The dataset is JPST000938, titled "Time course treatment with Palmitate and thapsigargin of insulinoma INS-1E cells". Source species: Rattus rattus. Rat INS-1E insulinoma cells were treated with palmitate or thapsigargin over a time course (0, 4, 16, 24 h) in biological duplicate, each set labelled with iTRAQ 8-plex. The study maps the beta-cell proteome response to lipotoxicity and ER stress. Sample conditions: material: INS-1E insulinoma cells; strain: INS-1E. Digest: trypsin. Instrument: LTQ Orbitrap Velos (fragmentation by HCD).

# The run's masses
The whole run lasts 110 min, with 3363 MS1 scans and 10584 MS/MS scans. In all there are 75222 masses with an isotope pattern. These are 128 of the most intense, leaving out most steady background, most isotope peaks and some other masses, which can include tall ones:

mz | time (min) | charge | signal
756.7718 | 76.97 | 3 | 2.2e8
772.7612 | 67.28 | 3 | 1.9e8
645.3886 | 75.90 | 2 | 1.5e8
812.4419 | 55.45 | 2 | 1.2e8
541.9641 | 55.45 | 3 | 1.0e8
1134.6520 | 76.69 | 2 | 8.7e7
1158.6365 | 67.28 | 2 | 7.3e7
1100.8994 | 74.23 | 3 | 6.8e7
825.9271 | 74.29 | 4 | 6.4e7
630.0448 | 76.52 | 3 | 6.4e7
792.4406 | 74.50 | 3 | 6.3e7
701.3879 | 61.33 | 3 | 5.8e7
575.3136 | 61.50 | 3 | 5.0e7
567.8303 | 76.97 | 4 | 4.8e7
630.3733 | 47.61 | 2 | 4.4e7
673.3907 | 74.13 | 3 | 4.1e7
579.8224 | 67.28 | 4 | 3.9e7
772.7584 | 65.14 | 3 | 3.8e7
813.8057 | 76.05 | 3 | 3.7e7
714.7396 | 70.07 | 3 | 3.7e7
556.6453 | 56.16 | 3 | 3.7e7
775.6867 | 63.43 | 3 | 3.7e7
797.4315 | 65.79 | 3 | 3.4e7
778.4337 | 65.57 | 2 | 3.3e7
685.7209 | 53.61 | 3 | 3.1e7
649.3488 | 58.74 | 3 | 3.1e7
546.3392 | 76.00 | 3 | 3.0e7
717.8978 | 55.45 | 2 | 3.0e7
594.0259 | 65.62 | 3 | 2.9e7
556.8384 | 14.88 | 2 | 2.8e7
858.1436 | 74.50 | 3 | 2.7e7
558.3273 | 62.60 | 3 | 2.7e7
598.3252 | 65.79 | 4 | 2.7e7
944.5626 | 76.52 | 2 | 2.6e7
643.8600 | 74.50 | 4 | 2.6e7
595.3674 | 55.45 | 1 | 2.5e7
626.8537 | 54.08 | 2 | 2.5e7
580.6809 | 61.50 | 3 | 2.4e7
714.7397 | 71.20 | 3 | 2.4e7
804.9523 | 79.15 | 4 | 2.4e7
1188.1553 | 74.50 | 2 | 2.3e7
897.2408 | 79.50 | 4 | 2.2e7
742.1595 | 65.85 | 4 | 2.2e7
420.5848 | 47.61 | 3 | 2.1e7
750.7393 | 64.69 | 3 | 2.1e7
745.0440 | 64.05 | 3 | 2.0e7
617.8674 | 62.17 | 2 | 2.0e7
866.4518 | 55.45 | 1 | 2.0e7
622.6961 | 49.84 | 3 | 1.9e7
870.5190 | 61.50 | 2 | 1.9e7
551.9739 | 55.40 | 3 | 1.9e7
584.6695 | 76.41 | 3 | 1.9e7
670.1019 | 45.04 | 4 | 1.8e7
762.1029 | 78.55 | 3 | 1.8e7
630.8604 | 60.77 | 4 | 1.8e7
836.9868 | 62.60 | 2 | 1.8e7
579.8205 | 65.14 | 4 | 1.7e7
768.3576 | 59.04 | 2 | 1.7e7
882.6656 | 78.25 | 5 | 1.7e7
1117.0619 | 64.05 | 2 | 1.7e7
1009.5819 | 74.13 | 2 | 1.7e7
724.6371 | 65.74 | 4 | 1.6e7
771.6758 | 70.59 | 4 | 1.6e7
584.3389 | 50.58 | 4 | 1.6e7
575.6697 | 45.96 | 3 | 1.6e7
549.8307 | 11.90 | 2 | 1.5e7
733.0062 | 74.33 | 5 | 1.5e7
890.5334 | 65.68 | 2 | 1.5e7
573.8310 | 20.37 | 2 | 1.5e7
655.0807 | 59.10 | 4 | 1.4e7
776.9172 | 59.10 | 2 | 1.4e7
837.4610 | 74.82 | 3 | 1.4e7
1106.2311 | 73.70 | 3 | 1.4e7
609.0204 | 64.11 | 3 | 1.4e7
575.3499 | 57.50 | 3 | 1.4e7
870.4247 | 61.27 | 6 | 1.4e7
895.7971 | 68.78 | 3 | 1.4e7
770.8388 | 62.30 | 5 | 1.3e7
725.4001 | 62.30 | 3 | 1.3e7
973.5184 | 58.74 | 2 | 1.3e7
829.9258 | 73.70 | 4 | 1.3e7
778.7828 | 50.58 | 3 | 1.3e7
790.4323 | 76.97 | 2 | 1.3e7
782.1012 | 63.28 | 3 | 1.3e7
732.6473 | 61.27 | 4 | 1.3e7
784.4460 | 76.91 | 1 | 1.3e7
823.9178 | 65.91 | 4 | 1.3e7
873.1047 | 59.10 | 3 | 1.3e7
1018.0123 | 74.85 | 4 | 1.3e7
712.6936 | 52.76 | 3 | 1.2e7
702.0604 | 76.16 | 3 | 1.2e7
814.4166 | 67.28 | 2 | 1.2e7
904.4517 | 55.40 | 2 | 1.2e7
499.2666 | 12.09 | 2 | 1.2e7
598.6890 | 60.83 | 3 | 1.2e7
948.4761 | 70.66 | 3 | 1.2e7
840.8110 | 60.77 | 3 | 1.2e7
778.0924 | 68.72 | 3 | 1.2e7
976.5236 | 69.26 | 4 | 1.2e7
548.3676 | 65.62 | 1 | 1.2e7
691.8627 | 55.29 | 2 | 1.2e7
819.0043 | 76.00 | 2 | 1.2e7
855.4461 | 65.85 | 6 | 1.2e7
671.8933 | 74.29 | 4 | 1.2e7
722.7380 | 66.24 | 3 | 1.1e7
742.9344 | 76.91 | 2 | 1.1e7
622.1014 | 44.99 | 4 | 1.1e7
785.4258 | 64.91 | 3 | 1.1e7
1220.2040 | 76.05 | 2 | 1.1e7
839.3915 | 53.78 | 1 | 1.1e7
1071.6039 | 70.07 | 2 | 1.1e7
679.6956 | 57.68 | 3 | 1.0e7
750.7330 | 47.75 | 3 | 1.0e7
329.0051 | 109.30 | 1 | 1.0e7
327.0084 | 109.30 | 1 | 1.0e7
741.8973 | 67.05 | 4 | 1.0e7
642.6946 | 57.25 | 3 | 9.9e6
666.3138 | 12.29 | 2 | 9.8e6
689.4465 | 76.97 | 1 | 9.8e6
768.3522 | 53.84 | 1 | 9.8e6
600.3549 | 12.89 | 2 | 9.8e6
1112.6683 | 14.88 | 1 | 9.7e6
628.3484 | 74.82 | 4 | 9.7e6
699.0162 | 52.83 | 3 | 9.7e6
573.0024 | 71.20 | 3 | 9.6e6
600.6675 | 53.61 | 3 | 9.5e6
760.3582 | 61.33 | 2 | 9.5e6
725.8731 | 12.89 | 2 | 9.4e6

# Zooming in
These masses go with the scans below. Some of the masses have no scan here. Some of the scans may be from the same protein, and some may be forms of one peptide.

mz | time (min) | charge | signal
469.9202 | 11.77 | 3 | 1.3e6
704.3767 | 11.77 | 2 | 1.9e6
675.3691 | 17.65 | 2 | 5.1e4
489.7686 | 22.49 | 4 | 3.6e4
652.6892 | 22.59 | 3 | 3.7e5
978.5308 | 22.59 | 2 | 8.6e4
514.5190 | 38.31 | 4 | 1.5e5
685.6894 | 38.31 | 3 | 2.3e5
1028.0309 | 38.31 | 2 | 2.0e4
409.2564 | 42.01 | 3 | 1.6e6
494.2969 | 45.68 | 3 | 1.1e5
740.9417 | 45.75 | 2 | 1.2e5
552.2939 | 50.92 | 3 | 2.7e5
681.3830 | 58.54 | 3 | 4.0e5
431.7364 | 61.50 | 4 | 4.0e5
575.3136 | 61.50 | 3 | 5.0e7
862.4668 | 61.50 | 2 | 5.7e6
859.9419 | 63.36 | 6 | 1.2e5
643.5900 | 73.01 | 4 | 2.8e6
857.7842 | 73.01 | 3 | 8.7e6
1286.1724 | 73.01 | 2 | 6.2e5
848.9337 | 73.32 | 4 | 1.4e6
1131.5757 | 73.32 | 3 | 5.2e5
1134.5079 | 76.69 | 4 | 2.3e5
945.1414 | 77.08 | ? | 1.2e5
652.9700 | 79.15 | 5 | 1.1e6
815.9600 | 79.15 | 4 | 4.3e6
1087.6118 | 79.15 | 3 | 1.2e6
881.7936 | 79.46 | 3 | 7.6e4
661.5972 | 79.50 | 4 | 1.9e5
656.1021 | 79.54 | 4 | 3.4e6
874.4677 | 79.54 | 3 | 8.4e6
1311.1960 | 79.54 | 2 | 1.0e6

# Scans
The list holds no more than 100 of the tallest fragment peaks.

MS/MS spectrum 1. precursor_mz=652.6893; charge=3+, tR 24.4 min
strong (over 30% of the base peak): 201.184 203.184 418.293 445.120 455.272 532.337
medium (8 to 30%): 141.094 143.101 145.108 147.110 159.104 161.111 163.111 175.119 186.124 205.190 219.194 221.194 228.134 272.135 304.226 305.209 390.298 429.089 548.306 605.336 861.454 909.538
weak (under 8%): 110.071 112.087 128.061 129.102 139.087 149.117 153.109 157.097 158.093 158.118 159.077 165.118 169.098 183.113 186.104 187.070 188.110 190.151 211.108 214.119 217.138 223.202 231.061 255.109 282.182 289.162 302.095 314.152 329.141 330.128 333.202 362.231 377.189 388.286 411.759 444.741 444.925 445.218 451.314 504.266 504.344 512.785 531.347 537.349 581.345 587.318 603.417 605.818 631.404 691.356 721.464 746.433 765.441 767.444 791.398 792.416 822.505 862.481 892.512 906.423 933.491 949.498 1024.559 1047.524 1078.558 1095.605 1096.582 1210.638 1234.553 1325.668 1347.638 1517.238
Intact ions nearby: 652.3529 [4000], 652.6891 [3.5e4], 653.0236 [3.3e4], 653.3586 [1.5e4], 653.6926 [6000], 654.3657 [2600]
Shortlist:
1. (itraq8)-LNVDDADSTK(itraq8)NR: confident
From: Secretogranin-3 (Scg3, P47868, Rattus norvegicus)
Assignments:
175.119	y1+
289.162	y2+
721.464	y3+
822.505	y4+
411.759	y4++
909.538	y5+
455.272	y5++
1024.559	y6+
512.785	y6++
1095.605	y7+
548.306	y7++
1210.638	y8+
605.818	y8++
1325.668	y9+
418.293	b1+
532.337	b2+
631.404	b3+
746.433	b4+
861.454	b5+
1047.524	b7+
158.093	y1-NH3+
272.135	y2-NH3+
892.512	y5-NH3+
504.266	y6-NH3++
1078.558	y7-NH3+
390.298	a1+
504.344	a2+
603.417	a3+
302.095	int. DDA
329.141	int. NVD
330.128	int. VDD
112.087	imm. R-NH3
305.209	cleaved tag

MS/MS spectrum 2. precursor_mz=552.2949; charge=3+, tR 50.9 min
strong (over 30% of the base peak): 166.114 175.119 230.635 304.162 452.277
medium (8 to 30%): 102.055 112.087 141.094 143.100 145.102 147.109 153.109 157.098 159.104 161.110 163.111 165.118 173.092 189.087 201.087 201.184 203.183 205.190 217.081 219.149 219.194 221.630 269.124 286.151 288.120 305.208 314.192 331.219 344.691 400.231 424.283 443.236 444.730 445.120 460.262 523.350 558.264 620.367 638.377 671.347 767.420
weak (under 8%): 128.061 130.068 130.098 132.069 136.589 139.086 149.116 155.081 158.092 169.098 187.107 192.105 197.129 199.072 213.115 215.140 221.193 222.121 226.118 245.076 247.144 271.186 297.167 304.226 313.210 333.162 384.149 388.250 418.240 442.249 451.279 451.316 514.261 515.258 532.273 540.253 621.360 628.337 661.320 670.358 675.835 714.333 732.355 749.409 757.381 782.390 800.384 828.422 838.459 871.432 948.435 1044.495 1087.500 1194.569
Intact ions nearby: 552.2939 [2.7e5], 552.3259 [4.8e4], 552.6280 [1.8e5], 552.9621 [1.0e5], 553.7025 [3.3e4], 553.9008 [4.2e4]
Shortlist:
1. (itraq8)-FVSEAELDERR: confident
From: NEFA-interacting nuclear protein NIP30 (Psme3ip1, Q6AY90, Rattus norvegicus)
Assignments:
175.119	y1+
331.219	y2+
166.114	y2++
460.262	y3+
230.635	y3++
344.691	y5++
444.730	y7++
452.277	b1+
638.377	b3+
767.420	b4+
838.459	b5+
158.092	y1-NH3+
313.210	y2-H2O+
314.192	y2-NH3+
442.249	y3-H2O+
443.236	y3-NH3+
221.630	y3-H2O++
222.121	y3-NH3++
558.264	y4-NH3+
670.358	y5-H2O+
671.347	y5-NH3+
800.384	y6-NH3+
871.432	y7-NH3+
1087.500	y9-NH3+
620.367	b3-H2O+
749.409	b4-H2O+
424.283	a1+
523.350	a2+
169.098	int. VS-H2O
173.092	int. EA-CO
187.107	int. VS
189.087	int. SE-CO
199.072	int. SE-H2O
201.087	int. EA
217.081	int. SE
245.076	int. DE
286.151	int. ER
288.120	int. SEA
514.261	int. LDER
102.055	imm. E
112.087	imm. R-NH3
305.208	cleaved tag
621.360	b3-H2O+ 13C

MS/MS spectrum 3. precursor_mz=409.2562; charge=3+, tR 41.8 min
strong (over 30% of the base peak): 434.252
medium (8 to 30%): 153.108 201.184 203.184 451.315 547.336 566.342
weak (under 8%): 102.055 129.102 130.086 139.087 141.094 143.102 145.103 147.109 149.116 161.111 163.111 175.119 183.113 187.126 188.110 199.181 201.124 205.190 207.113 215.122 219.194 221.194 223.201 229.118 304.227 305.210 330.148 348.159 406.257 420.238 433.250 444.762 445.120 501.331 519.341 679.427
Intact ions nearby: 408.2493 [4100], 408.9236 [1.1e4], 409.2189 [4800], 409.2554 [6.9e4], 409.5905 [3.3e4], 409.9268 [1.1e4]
Shortlist: unassigned

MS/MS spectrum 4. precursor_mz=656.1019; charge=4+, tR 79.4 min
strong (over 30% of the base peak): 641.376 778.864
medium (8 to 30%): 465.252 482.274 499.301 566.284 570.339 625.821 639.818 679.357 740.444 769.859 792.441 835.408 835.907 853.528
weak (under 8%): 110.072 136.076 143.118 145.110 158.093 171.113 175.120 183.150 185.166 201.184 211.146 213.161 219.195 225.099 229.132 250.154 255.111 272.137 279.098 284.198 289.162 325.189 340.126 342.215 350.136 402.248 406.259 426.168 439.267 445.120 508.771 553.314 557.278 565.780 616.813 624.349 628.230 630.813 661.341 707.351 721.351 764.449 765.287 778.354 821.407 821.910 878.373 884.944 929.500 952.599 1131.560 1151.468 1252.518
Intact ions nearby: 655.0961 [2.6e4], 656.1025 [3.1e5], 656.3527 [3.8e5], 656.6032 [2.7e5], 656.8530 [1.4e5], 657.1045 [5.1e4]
Shortlist:
1. (itraq8)-TGSEIHSDFYDIVLVAAPLNR: confident
From: Prenylcysteine oxidase 1 (Pcyox1, Q99ML5, Rattus norvegicus)
Assignments:
175.120	y1+
289.162	y2+
402.248	y3+
499.301	y4+
250.154	y4++
570.339	y5+
641.376	y6+
740.444	y7+
853.528	y8+
952.599	y9+
406.259	b1+
679.357	b4+
792.441	b5+
929.500	b6+
465.252	b6++
508.771	b7++
1131.560	b8+
566.284	b8++
639.818	b9++
721.351	b10++
778.864	b11++
835.408	b12++
884.944	b13++
158.093	y1-NH3+
272.137	y2-NH3+
482.274	y4-NH3+
553.314	y5-NH3+
624.349	y6-NH3+
661.341	b4-H2O+
557.278	b8-H2O++
630.813	b9-H2O++
769.859	b11-H2O++
764.449	a5+
143.118	int. VA-CO
171.113	int. VA
183.150	int. PL-CO
185.166	int. IV-CO
211.146	int. PL
213.161	int. IV
225.099	int. HS
279.098	int. YD
284.198	int. LVA
325.189	int. PLN
340.126	int. HSD
350.136	int. SDF
426.168	int. DFY
110.072	imm. H
136.076	imm. Y
835.907	b12++ 13C

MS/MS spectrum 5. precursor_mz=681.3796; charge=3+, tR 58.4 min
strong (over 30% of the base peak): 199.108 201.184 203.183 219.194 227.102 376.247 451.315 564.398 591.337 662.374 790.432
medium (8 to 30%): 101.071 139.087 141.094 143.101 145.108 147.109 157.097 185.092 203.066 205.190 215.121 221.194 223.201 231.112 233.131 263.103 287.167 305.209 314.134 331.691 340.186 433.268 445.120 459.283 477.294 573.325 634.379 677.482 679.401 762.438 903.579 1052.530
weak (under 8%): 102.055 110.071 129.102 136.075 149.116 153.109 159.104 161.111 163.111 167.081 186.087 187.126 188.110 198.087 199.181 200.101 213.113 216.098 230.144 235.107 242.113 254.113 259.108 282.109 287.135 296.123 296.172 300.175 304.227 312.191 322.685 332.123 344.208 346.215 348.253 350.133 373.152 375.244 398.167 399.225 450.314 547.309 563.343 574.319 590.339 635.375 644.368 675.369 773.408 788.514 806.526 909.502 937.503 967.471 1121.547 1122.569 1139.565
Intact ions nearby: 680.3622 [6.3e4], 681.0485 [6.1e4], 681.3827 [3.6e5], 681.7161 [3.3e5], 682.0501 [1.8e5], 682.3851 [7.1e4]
Shortlist:
1. (itraq8)-ATNAQFDSPEILK(itraq8): confident
From: Tubulin gamma complex component 3 (Tubgcp3, A0A8I6GLP6, Rattus norvegicus)
Assignments:
451.315	y1+
564.398	y2+
677.482	y3+
806.526	y4+
903.579	y5+
376.247	b1+
477.294	b2+
591.337	b3+
662.374	b4+
790.432	b5+
937.503	b6+
1052.530	b7+
1139.565	b8+
788.514	y4-H2O+
459.283	b2-H2O+
573.325	b3-H2O+
574.319	b3-NH3+
644.368	b4-H2O+
773.408	b5-NH3+
1121.547	b8-H2O+
348.253	a1+
563.343	a3+
634.379	a4+
762.438	a5+
909.502	a6+
675.369	p-H2O+++
157.097	int. SP-CO
167.081	int. SP-H2O
185.092	int. SP
186.087	int. NA
198.087	int. TN-H2O
199.108	int. PE-CO
200.101	int. AQ
203.066	int. DS
216.098	int. TN
227.102	int. PE
235.107	int. FD-CO
263.103	int. FD
287.135	int. TNA
296.123	int. SPE-H2O
314.134	int. SPE
332.123	int. FDS-H2O
340.186	int. PEI
350.133	int. FDS
101.071	imm. Q
102.055	imm. E
305.209	cleaved tag
635.375	a4+ 13C
1122.569	b8-H2O+ 13C

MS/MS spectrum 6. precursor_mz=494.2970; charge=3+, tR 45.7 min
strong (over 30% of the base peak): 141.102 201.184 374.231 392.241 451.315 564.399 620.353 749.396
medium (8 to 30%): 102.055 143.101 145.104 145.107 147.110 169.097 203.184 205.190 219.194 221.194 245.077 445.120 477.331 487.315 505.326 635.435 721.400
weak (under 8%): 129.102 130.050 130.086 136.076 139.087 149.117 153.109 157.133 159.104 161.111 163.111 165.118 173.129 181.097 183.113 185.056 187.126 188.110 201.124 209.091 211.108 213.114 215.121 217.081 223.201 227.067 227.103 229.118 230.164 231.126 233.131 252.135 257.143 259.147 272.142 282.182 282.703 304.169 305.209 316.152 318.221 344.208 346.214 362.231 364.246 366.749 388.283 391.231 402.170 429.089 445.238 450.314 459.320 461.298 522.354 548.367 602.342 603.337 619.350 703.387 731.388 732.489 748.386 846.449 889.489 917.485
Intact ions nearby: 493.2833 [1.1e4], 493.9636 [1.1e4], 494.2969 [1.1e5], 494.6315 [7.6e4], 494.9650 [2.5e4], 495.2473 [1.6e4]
Shortlist:
1. (itraq8)-SLDEPALK(itraq8): confident
From: Mediator of RNA polymerase II transcription subunit 16 (Med16, A6K8V2, Rattus norvegicus)
Assignments:
451.315	y1+
564.399	y2+
282.703	y2++
635.435	y3+
318.221	y3++
732.489	y4+
366.749	y4++
392.241	b1+
505.326	b2+
620.353	b3+
749.396	b4+
846.449	b5+
917.485	b6+
487.315	b2-H2O+
602.342	b3-H2O+
731.388	b4-H2O+
364.246	a1+
477.331	a2+
721.400	a4+
889.489	a6+
141.102	int. PA-CO
169.097	int. PA
201.124	int. LD-CO
209.091	int. EP-H2O
217.081	int. DE-CO
227.067	int. DE-H2O
227.103	int. EP
229.118	int. LD
245.077	int. DE
282.182	int. PAL
102.055	imm. E
305.209	cleaved tag
603.337	b3-H2O+ 13C

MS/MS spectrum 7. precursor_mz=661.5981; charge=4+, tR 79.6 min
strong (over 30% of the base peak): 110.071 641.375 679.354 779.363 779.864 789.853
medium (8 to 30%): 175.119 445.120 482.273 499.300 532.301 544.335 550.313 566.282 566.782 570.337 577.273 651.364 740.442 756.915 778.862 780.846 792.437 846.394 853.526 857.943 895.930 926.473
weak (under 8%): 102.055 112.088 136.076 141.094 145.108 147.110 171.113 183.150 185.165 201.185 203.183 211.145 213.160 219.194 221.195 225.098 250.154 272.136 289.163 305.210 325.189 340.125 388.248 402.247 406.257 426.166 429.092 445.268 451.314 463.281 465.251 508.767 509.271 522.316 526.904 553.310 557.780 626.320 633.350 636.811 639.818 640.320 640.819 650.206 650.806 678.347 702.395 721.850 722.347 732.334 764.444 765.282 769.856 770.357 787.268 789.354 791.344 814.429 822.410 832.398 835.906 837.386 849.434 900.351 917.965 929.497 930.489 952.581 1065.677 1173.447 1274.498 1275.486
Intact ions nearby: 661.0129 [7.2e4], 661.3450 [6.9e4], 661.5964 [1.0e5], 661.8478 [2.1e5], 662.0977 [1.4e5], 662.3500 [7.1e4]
Relative to scan 4, the neutral mass is about 21.98 Da heavier. Recurring here: that scan's y3+, y4+, y4++, y5+, y6+, y7+, y8+ and y9+. Shifted by that mass, divided by the ion's charge: that scan's b11++ to 789.853, b12++ to 846.394, b13++ to 895.930.
Shortlist:
1. (itraq8)-TGSEIHSDFYDIVLVAAPLNR plus a sodium ion in place of a proton (+21.982 Da), site not determined: probable
From: Prenylcysteine oxidase 1 (Pcyox1, Q99ML5, Rattus norvegicus)
Assignments:
175.119	y1+
289.163	y2+
402.247	y3+
499.300	y4+
250.154	y4++
570.337	y5+
641.375	y6+
740.442	y7+
853.526	y8+
952.581	y9+
1065.677	y10+
756.915	y13++
814.429	y14++
857.943	y15++
926.473	y16++
406.257	b1+
463.281	b2+
550.313	b3+
679.354	b4+
792.437	b5+
929.497	b6+
465.251	b6++
508.767	b7++
566.282	b8++
639.818	b9++
789.853	b11++
846.394	b12++
895.930	b13++
272.136	y2-NH3+
482.273	y4-NH3+
553.310	y5-NH3+
849.434	y15-NH3++
917.965	y16-NH3++
445.268	b2-H2O+
532.301	b3-H2O+
780.846	b11-H2O++
837.386	b12-H2O++
522.316	a3+
651.364	a4+
764.444	a5+
171.113	int. VA
183.150	int. PL-CO
185.165	int. IV-CO
211.145	int. PL
213.160	int. IV
225.098	int. HS
325.189	int. PLN
340.125	int. HSD
426.166	int. DFY
102.055	imm. E
110.071	imm. H
112.088	imm. R-NH3
136.076	imm. Y
305.210	cleaved tag
566.782	b8++ 13C
640.320	b9++ 13C
640.819	b9++ 13C2
930.489	b6+ 13C

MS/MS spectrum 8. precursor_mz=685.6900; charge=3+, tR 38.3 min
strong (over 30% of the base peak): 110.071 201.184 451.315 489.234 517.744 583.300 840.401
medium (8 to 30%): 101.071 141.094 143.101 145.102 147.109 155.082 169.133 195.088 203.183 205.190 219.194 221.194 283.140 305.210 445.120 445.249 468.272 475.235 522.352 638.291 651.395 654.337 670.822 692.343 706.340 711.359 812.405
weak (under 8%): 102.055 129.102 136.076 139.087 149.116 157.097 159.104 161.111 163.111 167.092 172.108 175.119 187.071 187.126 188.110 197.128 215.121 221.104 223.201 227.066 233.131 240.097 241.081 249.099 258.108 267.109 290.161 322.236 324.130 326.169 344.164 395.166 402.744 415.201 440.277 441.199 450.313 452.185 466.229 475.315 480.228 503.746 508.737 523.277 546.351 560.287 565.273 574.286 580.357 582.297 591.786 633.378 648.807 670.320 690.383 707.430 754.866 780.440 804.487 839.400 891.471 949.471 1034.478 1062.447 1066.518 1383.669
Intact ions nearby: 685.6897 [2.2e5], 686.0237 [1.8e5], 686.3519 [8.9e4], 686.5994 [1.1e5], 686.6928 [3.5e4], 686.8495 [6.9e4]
Shortlist:
1. (itraq8)-YDAGEHGLQEAEK(itraq8): confident
From: Ubiquitin carboxyl-terminal hydrolase 7 (Usp7, Q4VSI4, Rattus norvegicus)
Assignments:
451.315	y1+
580.357	y2+
651.395	y3+
780.440	y4+
468.272	b1+
583.300	b2+
654.337	b3+
711.359	b4+
840.401	b5+
489.234	b6++
1034.478	b7+
517.744	b7++
574.286	b8++
633.378	y3-H2O+
891.471	y5-NH3+
480.228	b6-H2O++
508.737	b7-H2O++
440.277	a1+
812.405	a5+
167.092	int. HG-CO
187.071	int. DA
195.088	int. HG
240.097	int. QE-H2O
249.099	int. EH-H2O
258.108	int. QE
267.109	int. EH
324.130	int. GEH
395.166	int. AGEH
101.071	imm. Q
102.055	imm. E
110.071	imm. H
136.076	imm. Y
305.210	cleaved tag

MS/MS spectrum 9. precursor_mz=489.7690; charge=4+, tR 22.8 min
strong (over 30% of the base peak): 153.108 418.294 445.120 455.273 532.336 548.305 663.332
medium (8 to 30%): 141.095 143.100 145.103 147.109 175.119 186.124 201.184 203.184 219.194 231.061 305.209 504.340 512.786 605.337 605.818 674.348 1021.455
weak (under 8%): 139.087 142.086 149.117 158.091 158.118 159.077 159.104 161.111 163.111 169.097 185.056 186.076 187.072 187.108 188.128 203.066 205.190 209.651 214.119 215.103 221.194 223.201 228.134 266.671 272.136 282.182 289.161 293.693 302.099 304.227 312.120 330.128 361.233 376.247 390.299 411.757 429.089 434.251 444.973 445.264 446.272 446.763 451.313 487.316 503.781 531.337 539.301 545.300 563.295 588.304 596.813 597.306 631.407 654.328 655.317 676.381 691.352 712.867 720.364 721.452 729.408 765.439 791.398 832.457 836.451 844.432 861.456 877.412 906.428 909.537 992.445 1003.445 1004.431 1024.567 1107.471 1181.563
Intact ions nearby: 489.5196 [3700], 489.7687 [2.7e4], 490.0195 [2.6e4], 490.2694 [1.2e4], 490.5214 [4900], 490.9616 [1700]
Same neutral mass as scan 1, at another charge, but 2 min earlier. The peaks in common include that scan's y3+, y4++, y5+, y5++, y6+, y6++, y7++ and y8++.
Shortlist:
1. (itraq8)-LNVDDADSTK(itraq8)NR: confident
From: Secretogranin-3 (Scg3, P47868, Rattus norvegicus)
Assignments:
175.119	y1+
289.161	y2+
721.452	y3+
361.233	y3++
411.757	y4++
909.537	y5+
455.273	y5++
1024.567	y6+
512.786	y6++
548.305	y7++
605.818	y8++
663.332	y9++
712.867	y10++
418.294	b1+
532.336	b2+
631.407	b3+
861.456	b5+
158.091	y1-NH3+
272.136	y2-NH3+
446.272	y5-H2O++
446.763	y5-NH3++
503.781	y6-H2O++
539.301	y7-H2O++
596.813	y8-H2O++
597.306	y8-NH3++
654.328	y9-H2O++
729.408	b4-NH3+
844.432	b5-NH3+
390.299	a1+
504.340	a2+
159.077	int. DA-CO
185.056	int. DS-H2O
186.124	int. NV-CO
187.072	int. DA
187.108	int. VD-CO
203.066	int. DS
214.119	int. NV
215.103	int. VD
231.061	int. DD
302.099	int. DDA
330.128	int. VDD
305.209	cleaved tag

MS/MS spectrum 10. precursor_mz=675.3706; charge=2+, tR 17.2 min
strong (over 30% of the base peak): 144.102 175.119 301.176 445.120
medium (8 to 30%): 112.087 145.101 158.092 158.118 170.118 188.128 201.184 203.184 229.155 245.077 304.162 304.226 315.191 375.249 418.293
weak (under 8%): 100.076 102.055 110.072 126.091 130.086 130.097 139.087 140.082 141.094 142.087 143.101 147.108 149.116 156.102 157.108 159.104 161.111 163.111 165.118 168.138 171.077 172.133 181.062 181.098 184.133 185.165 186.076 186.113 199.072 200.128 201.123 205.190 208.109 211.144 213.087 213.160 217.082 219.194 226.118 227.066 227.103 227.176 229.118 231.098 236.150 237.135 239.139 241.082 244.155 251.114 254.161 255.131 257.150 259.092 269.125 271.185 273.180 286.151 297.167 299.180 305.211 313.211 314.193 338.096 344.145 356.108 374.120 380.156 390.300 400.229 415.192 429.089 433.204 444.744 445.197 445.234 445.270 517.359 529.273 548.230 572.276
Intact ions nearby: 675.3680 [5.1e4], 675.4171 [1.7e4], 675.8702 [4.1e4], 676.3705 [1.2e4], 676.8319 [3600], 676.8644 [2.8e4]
Shortlist: unknown

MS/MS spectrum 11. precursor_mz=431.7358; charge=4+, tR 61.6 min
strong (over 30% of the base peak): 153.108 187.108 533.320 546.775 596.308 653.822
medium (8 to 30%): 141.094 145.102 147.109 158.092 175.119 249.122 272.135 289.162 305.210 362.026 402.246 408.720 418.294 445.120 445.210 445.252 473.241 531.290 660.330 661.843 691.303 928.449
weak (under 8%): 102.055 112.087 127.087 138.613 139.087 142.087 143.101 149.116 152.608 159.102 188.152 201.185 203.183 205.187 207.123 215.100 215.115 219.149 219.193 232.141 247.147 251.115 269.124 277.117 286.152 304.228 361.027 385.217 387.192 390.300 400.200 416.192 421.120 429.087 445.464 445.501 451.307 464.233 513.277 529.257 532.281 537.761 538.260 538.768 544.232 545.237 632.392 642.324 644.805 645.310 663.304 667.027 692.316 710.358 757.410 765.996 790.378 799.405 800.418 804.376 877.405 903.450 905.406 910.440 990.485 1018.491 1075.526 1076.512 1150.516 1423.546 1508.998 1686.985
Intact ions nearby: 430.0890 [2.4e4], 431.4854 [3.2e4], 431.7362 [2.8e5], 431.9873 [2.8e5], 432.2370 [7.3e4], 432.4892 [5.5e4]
Shortlist:
1. (itraq8)-IDVFEREEIGGR: confident
From: Prenylcysteine oxidase 1 (Pcyox1, Q99ML5, Rattus norvegicus)
Assignments:
175.119	y1+
232.141	y2+
289.162	y3+
402.246	y4+
531.290	y5+
660.330	y6+
408.720	y7++
473.241	y8++
546.775	y9++
596.308	y10++
653.822	y11++
418.294	b1+
533.320	b2+
632.392	b3+
661.843	b8++
158.092	y1-NH3+
215.115	y2-NH3+
272.135	y3-NH3+
385.217	y4-NH3+
513.277	y5-H2O+
642.324	y6-H2O+
799.405	y7-NH3+
928.449	y8-NH3+
464.233	y8-H2O++
1075.526	y9-NH3+
538.260	y9-NH3++
645.310	y11-NH3++
390.300	a1+
187.108	int. DV-CO
215.100	int. DV
219.149	int. VF-CO
247.147	int. VF
249.122	int. FE-CO
277.117	int. FE
286.152	int. ER
532.281	int. VFER
544.232	int. EREE
102.055	imm. E
112.087	imm. R-NH3
305.210	cleaved tag
538.768	y9-NH3++ 13C
800.418	y7-NH3+ 13C
1076.512	y9-NH3+ 13C

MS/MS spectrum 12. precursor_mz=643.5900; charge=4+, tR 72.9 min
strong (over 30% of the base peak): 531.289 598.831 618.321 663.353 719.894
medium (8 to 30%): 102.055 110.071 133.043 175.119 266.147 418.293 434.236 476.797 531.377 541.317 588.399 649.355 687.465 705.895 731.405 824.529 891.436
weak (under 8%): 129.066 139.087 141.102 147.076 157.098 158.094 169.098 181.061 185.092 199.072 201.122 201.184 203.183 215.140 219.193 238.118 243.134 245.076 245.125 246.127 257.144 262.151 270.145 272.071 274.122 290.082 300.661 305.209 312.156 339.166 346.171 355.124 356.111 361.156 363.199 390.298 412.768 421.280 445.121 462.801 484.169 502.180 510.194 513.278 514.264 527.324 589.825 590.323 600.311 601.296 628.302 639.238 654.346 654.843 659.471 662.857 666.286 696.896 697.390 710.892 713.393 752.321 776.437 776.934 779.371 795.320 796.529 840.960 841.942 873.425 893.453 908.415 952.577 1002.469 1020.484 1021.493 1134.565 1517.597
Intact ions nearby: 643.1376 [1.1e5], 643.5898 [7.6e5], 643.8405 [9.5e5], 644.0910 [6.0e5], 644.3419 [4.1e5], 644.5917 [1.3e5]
Shortlist:
1. (itraq8)-IIGVHQEDELLEC(cam)LSPATSR: confident
From: Ubiquitin carboxyl-terminal hydrolase 7 (Usp7, Q4VSI4, Rattus norvegicus)
Assignments:
175.119	y1+
262.151	y2+
363.199	y3+
434.236	y4+
531.289	y5+
266.147	y5++
618.321	y6+
731.405	y7+
891.436	y8+
1020.484	y9+
418.293	b1+
531.377	b2+
588.399	b3+
687.465	b4+
824.529	b5+
412.768	b5++
476.797	b6++
541.317	b7++
598.831	b8++
663.353	b9++
719.894	b10++
776.437	b11++
840.960	b12++
158.094	y1-NH3+
245.125	y2-NH3+
346.171	y3-NH3+
513.278	y5-H2O+
514.264	y5-NH3+
257.144	y5-H2O++
600.311	y6-H2O+
601.296	y6-NH3+
300.661	y6-H2O++
713.393	y7-H2O+
873.425	y8-H2O+
1002.469	y9-H2O+
589.825	b8-H2O++
590.323	b8-NH3++
654.346	b9-H2O++
654.843	b9-NH3++
710.892	b10-H2O++
390.298	a1+
659.471	a4+
796.529	a5+
141.102	int. PA-CO
157.098	int. GV
169.098	int. PA
185.092	int. SP
201.122	int. LS
215.140	int. EL-CO
243.134	int. EL
245.076	int. ED
246.127	int. C(cam)L-CO
270.145	int. PAT
272.071	int. EC(cam)-H2O
274.122	int. C(cam)L
290.082	int. EC(cam)
361.156	int. C(cam)LS
502.180	int. QEDE
510.194	int. HQED
102.055	imm. E
110.071	imm. H
133.043	imm. C(cam)
305.209	cleaved tag
776.934	b11++ 13C

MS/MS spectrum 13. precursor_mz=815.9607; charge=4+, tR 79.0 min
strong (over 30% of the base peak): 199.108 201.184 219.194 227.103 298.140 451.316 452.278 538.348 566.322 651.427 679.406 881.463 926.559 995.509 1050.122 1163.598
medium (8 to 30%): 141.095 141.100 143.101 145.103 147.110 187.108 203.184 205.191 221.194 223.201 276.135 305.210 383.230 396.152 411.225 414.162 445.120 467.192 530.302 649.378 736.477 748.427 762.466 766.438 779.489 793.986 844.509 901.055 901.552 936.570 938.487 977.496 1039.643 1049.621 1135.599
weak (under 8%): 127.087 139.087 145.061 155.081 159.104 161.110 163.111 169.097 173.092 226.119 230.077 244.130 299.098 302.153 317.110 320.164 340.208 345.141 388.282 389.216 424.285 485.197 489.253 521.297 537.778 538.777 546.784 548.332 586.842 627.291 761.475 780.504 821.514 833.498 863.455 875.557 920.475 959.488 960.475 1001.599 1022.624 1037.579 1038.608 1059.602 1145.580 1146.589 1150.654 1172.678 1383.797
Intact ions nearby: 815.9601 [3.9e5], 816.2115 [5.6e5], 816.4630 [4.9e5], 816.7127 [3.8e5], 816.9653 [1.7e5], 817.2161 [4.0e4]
Shortlist:
1. (itraq8)-FNISN(deam)GGPAPEAITDK(itraq8)IFQISK(itraq8): confident
From: Phosphoglucomutase-1 (Pgm1, P38652, Rattus norvegicus)
Assignments:
451.316	y1+
538.348	y2+
651.427	y3+
779.489	y4+
926.559	y5+
1039.643	y6+
736.477	y7++
793.986	y8++
844.509	y9++
901.055	y10++
936.570	y11++
1049.621	y13++
452.278	b1+
566.322	b2+
679.406	b3+
766.438	b4+
881.463	b5+
938.487	b6+
995.509	b7+
1163.598	b9+
761.475	y4-H2O+
762.466	y4-NH3+
1022.624	y6-NH3+
748.427	b4-H2O+
863.455	b5-H2O+
920.475	b6-H2O+
977.496	b7-H2O+
1145.580	b9-H2O+
424.285	a1+
1135.599	a9+
127.087	int. GP-CO
141.100	int. PA-CO
155.081	int. GP
169.097	int. PA
199.108	int. PE-CO
226.119	int. GPA
227.103	int. PE
230.077	int. N(deam)GG
276.135	int. FQ
298.140	int. APE
317.110	int. SN(deam)GG
389.216	int. IFQ
411.225	int. PEAI
548.332	int. DK(itraq8)
627.291	int. PEAITD
649.378	int. TDK(itraq8)
821.514	int. K(itraq8)IFQ
305.210	cleaved tag
780.504	y4+ 13C
901.552	y10++ 13C
1050.122	y13++ 13C
1146.589	b9-H2O+ 13C

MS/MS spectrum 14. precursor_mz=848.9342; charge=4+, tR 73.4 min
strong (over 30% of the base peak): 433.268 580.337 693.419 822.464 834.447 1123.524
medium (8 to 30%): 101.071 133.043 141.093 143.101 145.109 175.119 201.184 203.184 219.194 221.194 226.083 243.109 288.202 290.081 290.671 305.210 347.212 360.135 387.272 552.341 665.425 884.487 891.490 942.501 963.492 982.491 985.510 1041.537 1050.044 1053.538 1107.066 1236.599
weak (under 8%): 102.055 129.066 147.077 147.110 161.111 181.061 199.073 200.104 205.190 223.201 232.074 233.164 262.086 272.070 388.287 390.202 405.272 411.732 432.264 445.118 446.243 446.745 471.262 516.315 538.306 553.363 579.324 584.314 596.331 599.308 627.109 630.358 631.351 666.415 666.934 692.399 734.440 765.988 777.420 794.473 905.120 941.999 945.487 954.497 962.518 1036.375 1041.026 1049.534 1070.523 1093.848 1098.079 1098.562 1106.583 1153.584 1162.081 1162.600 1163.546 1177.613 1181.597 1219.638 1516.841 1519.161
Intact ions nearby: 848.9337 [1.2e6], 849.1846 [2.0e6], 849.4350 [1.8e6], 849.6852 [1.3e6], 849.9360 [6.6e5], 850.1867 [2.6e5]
Shortlist:
1. (itraq8)-QFLEC(cam)AQNQSDVK(itraq8)LC(cam)EGFNEVLR: confident
From: RCG21454 (Zbed5, A6J0P3, Rattus norvegicus)
Assignments:
175.119	y1+
288.202	y2+
387.272	y3+
516.315	y4+
630.358	y5+
777.420	y6+
834.447	y7+
963.492	y8+
1123.524	y9+
1236.599	y10+
884.487	y12++
941.999	y13++
985.510	y14++
1049.534	y15++
1106.583	y16++
433.268	b1+
580.337	b2+
693.419	b3+
822.464	b4+
982.491	b5+
1053.538	b6+
1181.597	b7+
945.487	y8-H2O+
1041.026	y15-NH3++
1098.079	y16-NH3++
1162.081	y17-NH3++
1070.523	b13-NH3++
405.272	a1+
552.341	a2+
665.425	a3+
794.473	a4+
954.497	a5+
1153.584	a7+
200.104	int. AQ
232.074	int. C(cam)A
243.109	int. QN
262.086	int. EC(cam)-CO
272.070	int. EC(cam)-H2O
290.081	int. EC(cam)
360.135	int. C(cam)AQ
390.202	int. FLE
734.440	int. SDVK(itraq8)
101.071	imm. Q
102.055	imm. E
133.043	imm. C(cam)
305.210	cleaved tag
631.351	y5+ 13C
942.501	y13++ 13C
1041.537	y15-NH3++ 13C
1050.044	y15++ 13C
1107.066	y16++ 13C
1162.600	y17-NH3++ 13C

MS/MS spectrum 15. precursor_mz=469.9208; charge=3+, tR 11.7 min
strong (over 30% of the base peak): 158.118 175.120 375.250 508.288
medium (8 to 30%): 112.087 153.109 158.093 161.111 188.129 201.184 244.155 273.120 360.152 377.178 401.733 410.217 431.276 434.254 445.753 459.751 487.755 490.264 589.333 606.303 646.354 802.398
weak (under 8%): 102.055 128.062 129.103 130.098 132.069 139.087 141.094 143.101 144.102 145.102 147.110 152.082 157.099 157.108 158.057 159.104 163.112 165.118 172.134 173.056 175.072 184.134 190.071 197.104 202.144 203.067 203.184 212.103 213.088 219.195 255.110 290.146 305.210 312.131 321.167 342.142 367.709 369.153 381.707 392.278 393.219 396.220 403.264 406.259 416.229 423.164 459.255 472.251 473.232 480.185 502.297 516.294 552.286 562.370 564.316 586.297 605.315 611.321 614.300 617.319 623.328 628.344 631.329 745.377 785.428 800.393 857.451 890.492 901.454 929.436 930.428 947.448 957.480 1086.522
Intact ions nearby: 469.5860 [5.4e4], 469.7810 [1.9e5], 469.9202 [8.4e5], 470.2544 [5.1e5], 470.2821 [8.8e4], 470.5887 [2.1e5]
Shortlist:
1. (itraq8)-EGDRGVISDR: confident
From: SAFB-like transcription modulator (Sltm, A0A0G2K904, Rattus norvegicus)
Assignments:
175.120	y1+
290.146	y2+
377.178	y3+
490.264	y4+
589.333	y5+
646.354	y6+
401.733	y7++
487.755	y9++
434.254	b1+
606.303	b3+
381.707	b4++
410.217	b5++
459.751	b6++
516.294	b7++
617.319	b9++
157.108	y1-H2O+
158.093	y1-NH3+
273.120	y2-NH3+
360.152	y3-NH3+
472.251	y4-H2O+
473.232	y4-NH3+
628.344	y6-H2O+
785.428	y7-NH3+
393.219	y7-NH3++
957.480	y9-NH3+
745.377	b4-NH3+
802.398	b5-NH3+
406.259	a1+
129.103	int. GV-CO
157.099	int. GV
173.056	int. GD
175.072	int. SD-CO
203.067	int. SD
102.055	imm. E
112.087	imm. R-NH3
305.210	cleaved tag

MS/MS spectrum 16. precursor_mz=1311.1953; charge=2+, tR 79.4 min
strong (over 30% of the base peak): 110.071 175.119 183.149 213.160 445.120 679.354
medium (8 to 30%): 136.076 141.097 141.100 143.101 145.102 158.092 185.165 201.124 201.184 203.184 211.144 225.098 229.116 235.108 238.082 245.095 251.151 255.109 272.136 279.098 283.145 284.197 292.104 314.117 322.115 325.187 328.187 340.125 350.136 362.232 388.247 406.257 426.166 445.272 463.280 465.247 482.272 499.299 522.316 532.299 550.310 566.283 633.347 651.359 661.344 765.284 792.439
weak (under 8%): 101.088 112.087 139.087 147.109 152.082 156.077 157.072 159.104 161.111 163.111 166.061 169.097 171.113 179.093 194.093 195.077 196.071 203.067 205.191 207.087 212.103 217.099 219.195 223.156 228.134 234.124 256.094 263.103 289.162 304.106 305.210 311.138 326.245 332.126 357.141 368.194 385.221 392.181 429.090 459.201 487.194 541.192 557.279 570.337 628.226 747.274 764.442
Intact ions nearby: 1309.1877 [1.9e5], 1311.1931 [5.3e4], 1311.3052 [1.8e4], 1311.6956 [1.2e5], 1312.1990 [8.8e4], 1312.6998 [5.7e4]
Same neutral mass as scan 4, at another charge and at about the same time. Shared peaks include that scan's b1+, b4+, b5+, y1+, y2+, y4+ and y5+.
Shortlist:
1. (itraq8)-TGSEIHSDFYDIVLVAAPLNR: probable
From: Prenylcysteine oxidase 1 (Pcyox1, Q99ML5, Rattus norvegicus)
Assignments:
175.119	y1+
289.162	y2+
499.299	y4+
570.337	y5+
406.257	b1+
463.280	b2+
550.310	b3+
679.354	b4+
792.439	b5+
158.092	y1-NH3+
272.136	y2-NH3+
385.221	y3-NH3+
482.272	y4-NH3+
445.272	b2-H2O+
532.299	b3-H2O+
661.344	b4-H2O+
522.316	a3+
651.359	a4+
764.442	a5+
284.197	int. LVA
322.115	int. HSD-H2O
325.187	int. PLN
326.245	int. IVL
328.187	int. DIV
332.126	int. SDF-H2O
340.125	int. HSD
350.136	int. SDF
392.181	int. YDI
426.166	int. DFY
487.194	int. HSDF
541.192	int. DFYD
110.071	imm. H
112.087	imm. R-NH3
136.076	imm. Y
305.210	cleaved tag

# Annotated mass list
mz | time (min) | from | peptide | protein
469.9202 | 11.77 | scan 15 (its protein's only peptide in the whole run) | (itraq8)-EGDRGVISDR | Sltm (rests on one peptide)
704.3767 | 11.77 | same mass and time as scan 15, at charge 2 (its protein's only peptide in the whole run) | (itraq8)-EGDRGVISDR | Sltm (rests on one peptide)
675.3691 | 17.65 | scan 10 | unlabelled | -
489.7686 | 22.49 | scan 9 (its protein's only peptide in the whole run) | (itraq8)-LNVDDADSTK(itraq8)NR | Scg3 (rests on one peptide)
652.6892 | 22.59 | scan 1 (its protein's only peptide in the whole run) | (itraq8)-LNVDDADSTK(itraq8)NR | Scg3 (rests on one peptide)
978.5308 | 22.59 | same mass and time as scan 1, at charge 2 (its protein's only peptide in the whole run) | (itraq8)-LNVDDADSTK(itraq8)NR | Scg3 (rests on one peptide)
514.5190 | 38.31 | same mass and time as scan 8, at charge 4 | (itraq8)-YDAGEHGLQEAEK(itraq8) | Usp7
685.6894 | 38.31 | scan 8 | (itraq8)-YDAGEHGLQEAEK(itraq8) | Usp7
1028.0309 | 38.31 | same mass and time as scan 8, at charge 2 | (itraq8)-YDAGEHGLQEAEK(itraq8) | Usp7
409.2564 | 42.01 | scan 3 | unlabelled | -
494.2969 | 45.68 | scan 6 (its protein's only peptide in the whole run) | (itraq8)-SLDEPALK(itraq8) | Med16 (rests on one peptide)
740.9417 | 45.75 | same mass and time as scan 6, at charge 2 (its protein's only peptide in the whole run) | (itraq8)-SLDEPALK(itraq8) | Med16 (rests on one peptide)
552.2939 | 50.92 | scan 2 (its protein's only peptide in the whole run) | (itraq8)-FVSEAELDERR | Psme3ip1 (rests on one peptide)
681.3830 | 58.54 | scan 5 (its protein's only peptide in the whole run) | (itraq8)-ATNAQFDSPEILK(itraq8) | Tubgcp3 (rests on one peptide)
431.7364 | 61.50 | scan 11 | (itraq8)-IDVFEREEIGGR | Pcyox1
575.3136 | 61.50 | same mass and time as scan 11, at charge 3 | (itraq8)-IDVFEREEIGGR | Pcyox1
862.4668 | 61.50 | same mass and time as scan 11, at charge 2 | (itraq8)-IDVFEREEIGGR | Pcyox1
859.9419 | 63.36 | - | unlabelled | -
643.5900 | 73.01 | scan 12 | (itraq8)-IIGVHQEDELLEC(cam)LSPATSR | Usp7
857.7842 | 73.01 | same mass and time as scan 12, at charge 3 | (itraq8)-IIGVHQEDELLEC(cam)LSPATSR | Usp7
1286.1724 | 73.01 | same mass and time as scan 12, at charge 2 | (itraq8)-IIGVHQEDELLEC(cam)LSPATSR | Usp7
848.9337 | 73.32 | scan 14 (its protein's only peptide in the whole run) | (itraq8)-QFLEC(cam)AQNQSDVK(itraq8)LC(cam)EGFNEVLR | Zbed5 (rests on one peptide)
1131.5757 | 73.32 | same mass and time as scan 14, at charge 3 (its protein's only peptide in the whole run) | (itraq8)-QFLEC(cam)AQNQSDVK(itraq8)LC(cam)EGFNEVLR | Zbed5 (rests on one peptide)
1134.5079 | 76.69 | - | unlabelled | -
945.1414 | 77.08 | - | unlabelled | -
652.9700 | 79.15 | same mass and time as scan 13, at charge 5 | (itraq8)-FNISN(deam)GGPAPEAITDK(itraq8)IFQISK(itraq8) | Pgm1
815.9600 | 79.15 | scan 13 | (itraq8)-FNISN(deam)GGPAPEAITDK(itraq8)IFQISK(itraq8) | Pgm1
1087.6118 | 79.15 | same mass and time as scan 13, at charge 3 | (itraq8)-FNISN(deam)GGPAPEAITDK(itraq8)IFQISK(itraq8) | Pgm1
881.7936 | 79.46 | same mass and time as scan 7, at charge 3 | (itraq8)-TGSEIHSDFYDIVLVAAPLNR plus a sodium ion in place of a proton (+21.982 Da), site not determined | Pcyox1
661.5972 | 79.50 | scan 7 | (itraq8)-TGSEIHSDFYDIVLVAAPLNR, carrying a sodium ion in place of a proton (+21.982 Da) at an undetermined site | Pcyox1
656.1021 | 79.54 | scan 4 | (itraq8)-TGSEIHSDFYDIVLVAAPLNR | Pcyox1
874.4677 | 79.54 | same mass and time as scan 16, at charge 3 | (itraq8)-TGSEIHSDFYDIVLVAAPLNR | Pcyox1
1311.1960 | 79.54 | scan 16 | (itraq8)-TGSEIHSDFYDIVLVAAPLNR | Pcyox1

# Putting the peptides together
- Scans 4, 7, 11 and 16: 2 peptides of Prenylcysteine oxidase 1 (Pcyox1, Q99ML5, Rattus norvegicus). These scans cover residues 63-74 and 298-318 of its 504 residues.
- Scans 8 and 12: 2 peptides of Ubiquitin carboxyl-terminal hydrolase 7 (Usp7, Q4VSI4, Rattus norvegicus). These scans cover residues 380-392 and 950-969 of its 1103 residues.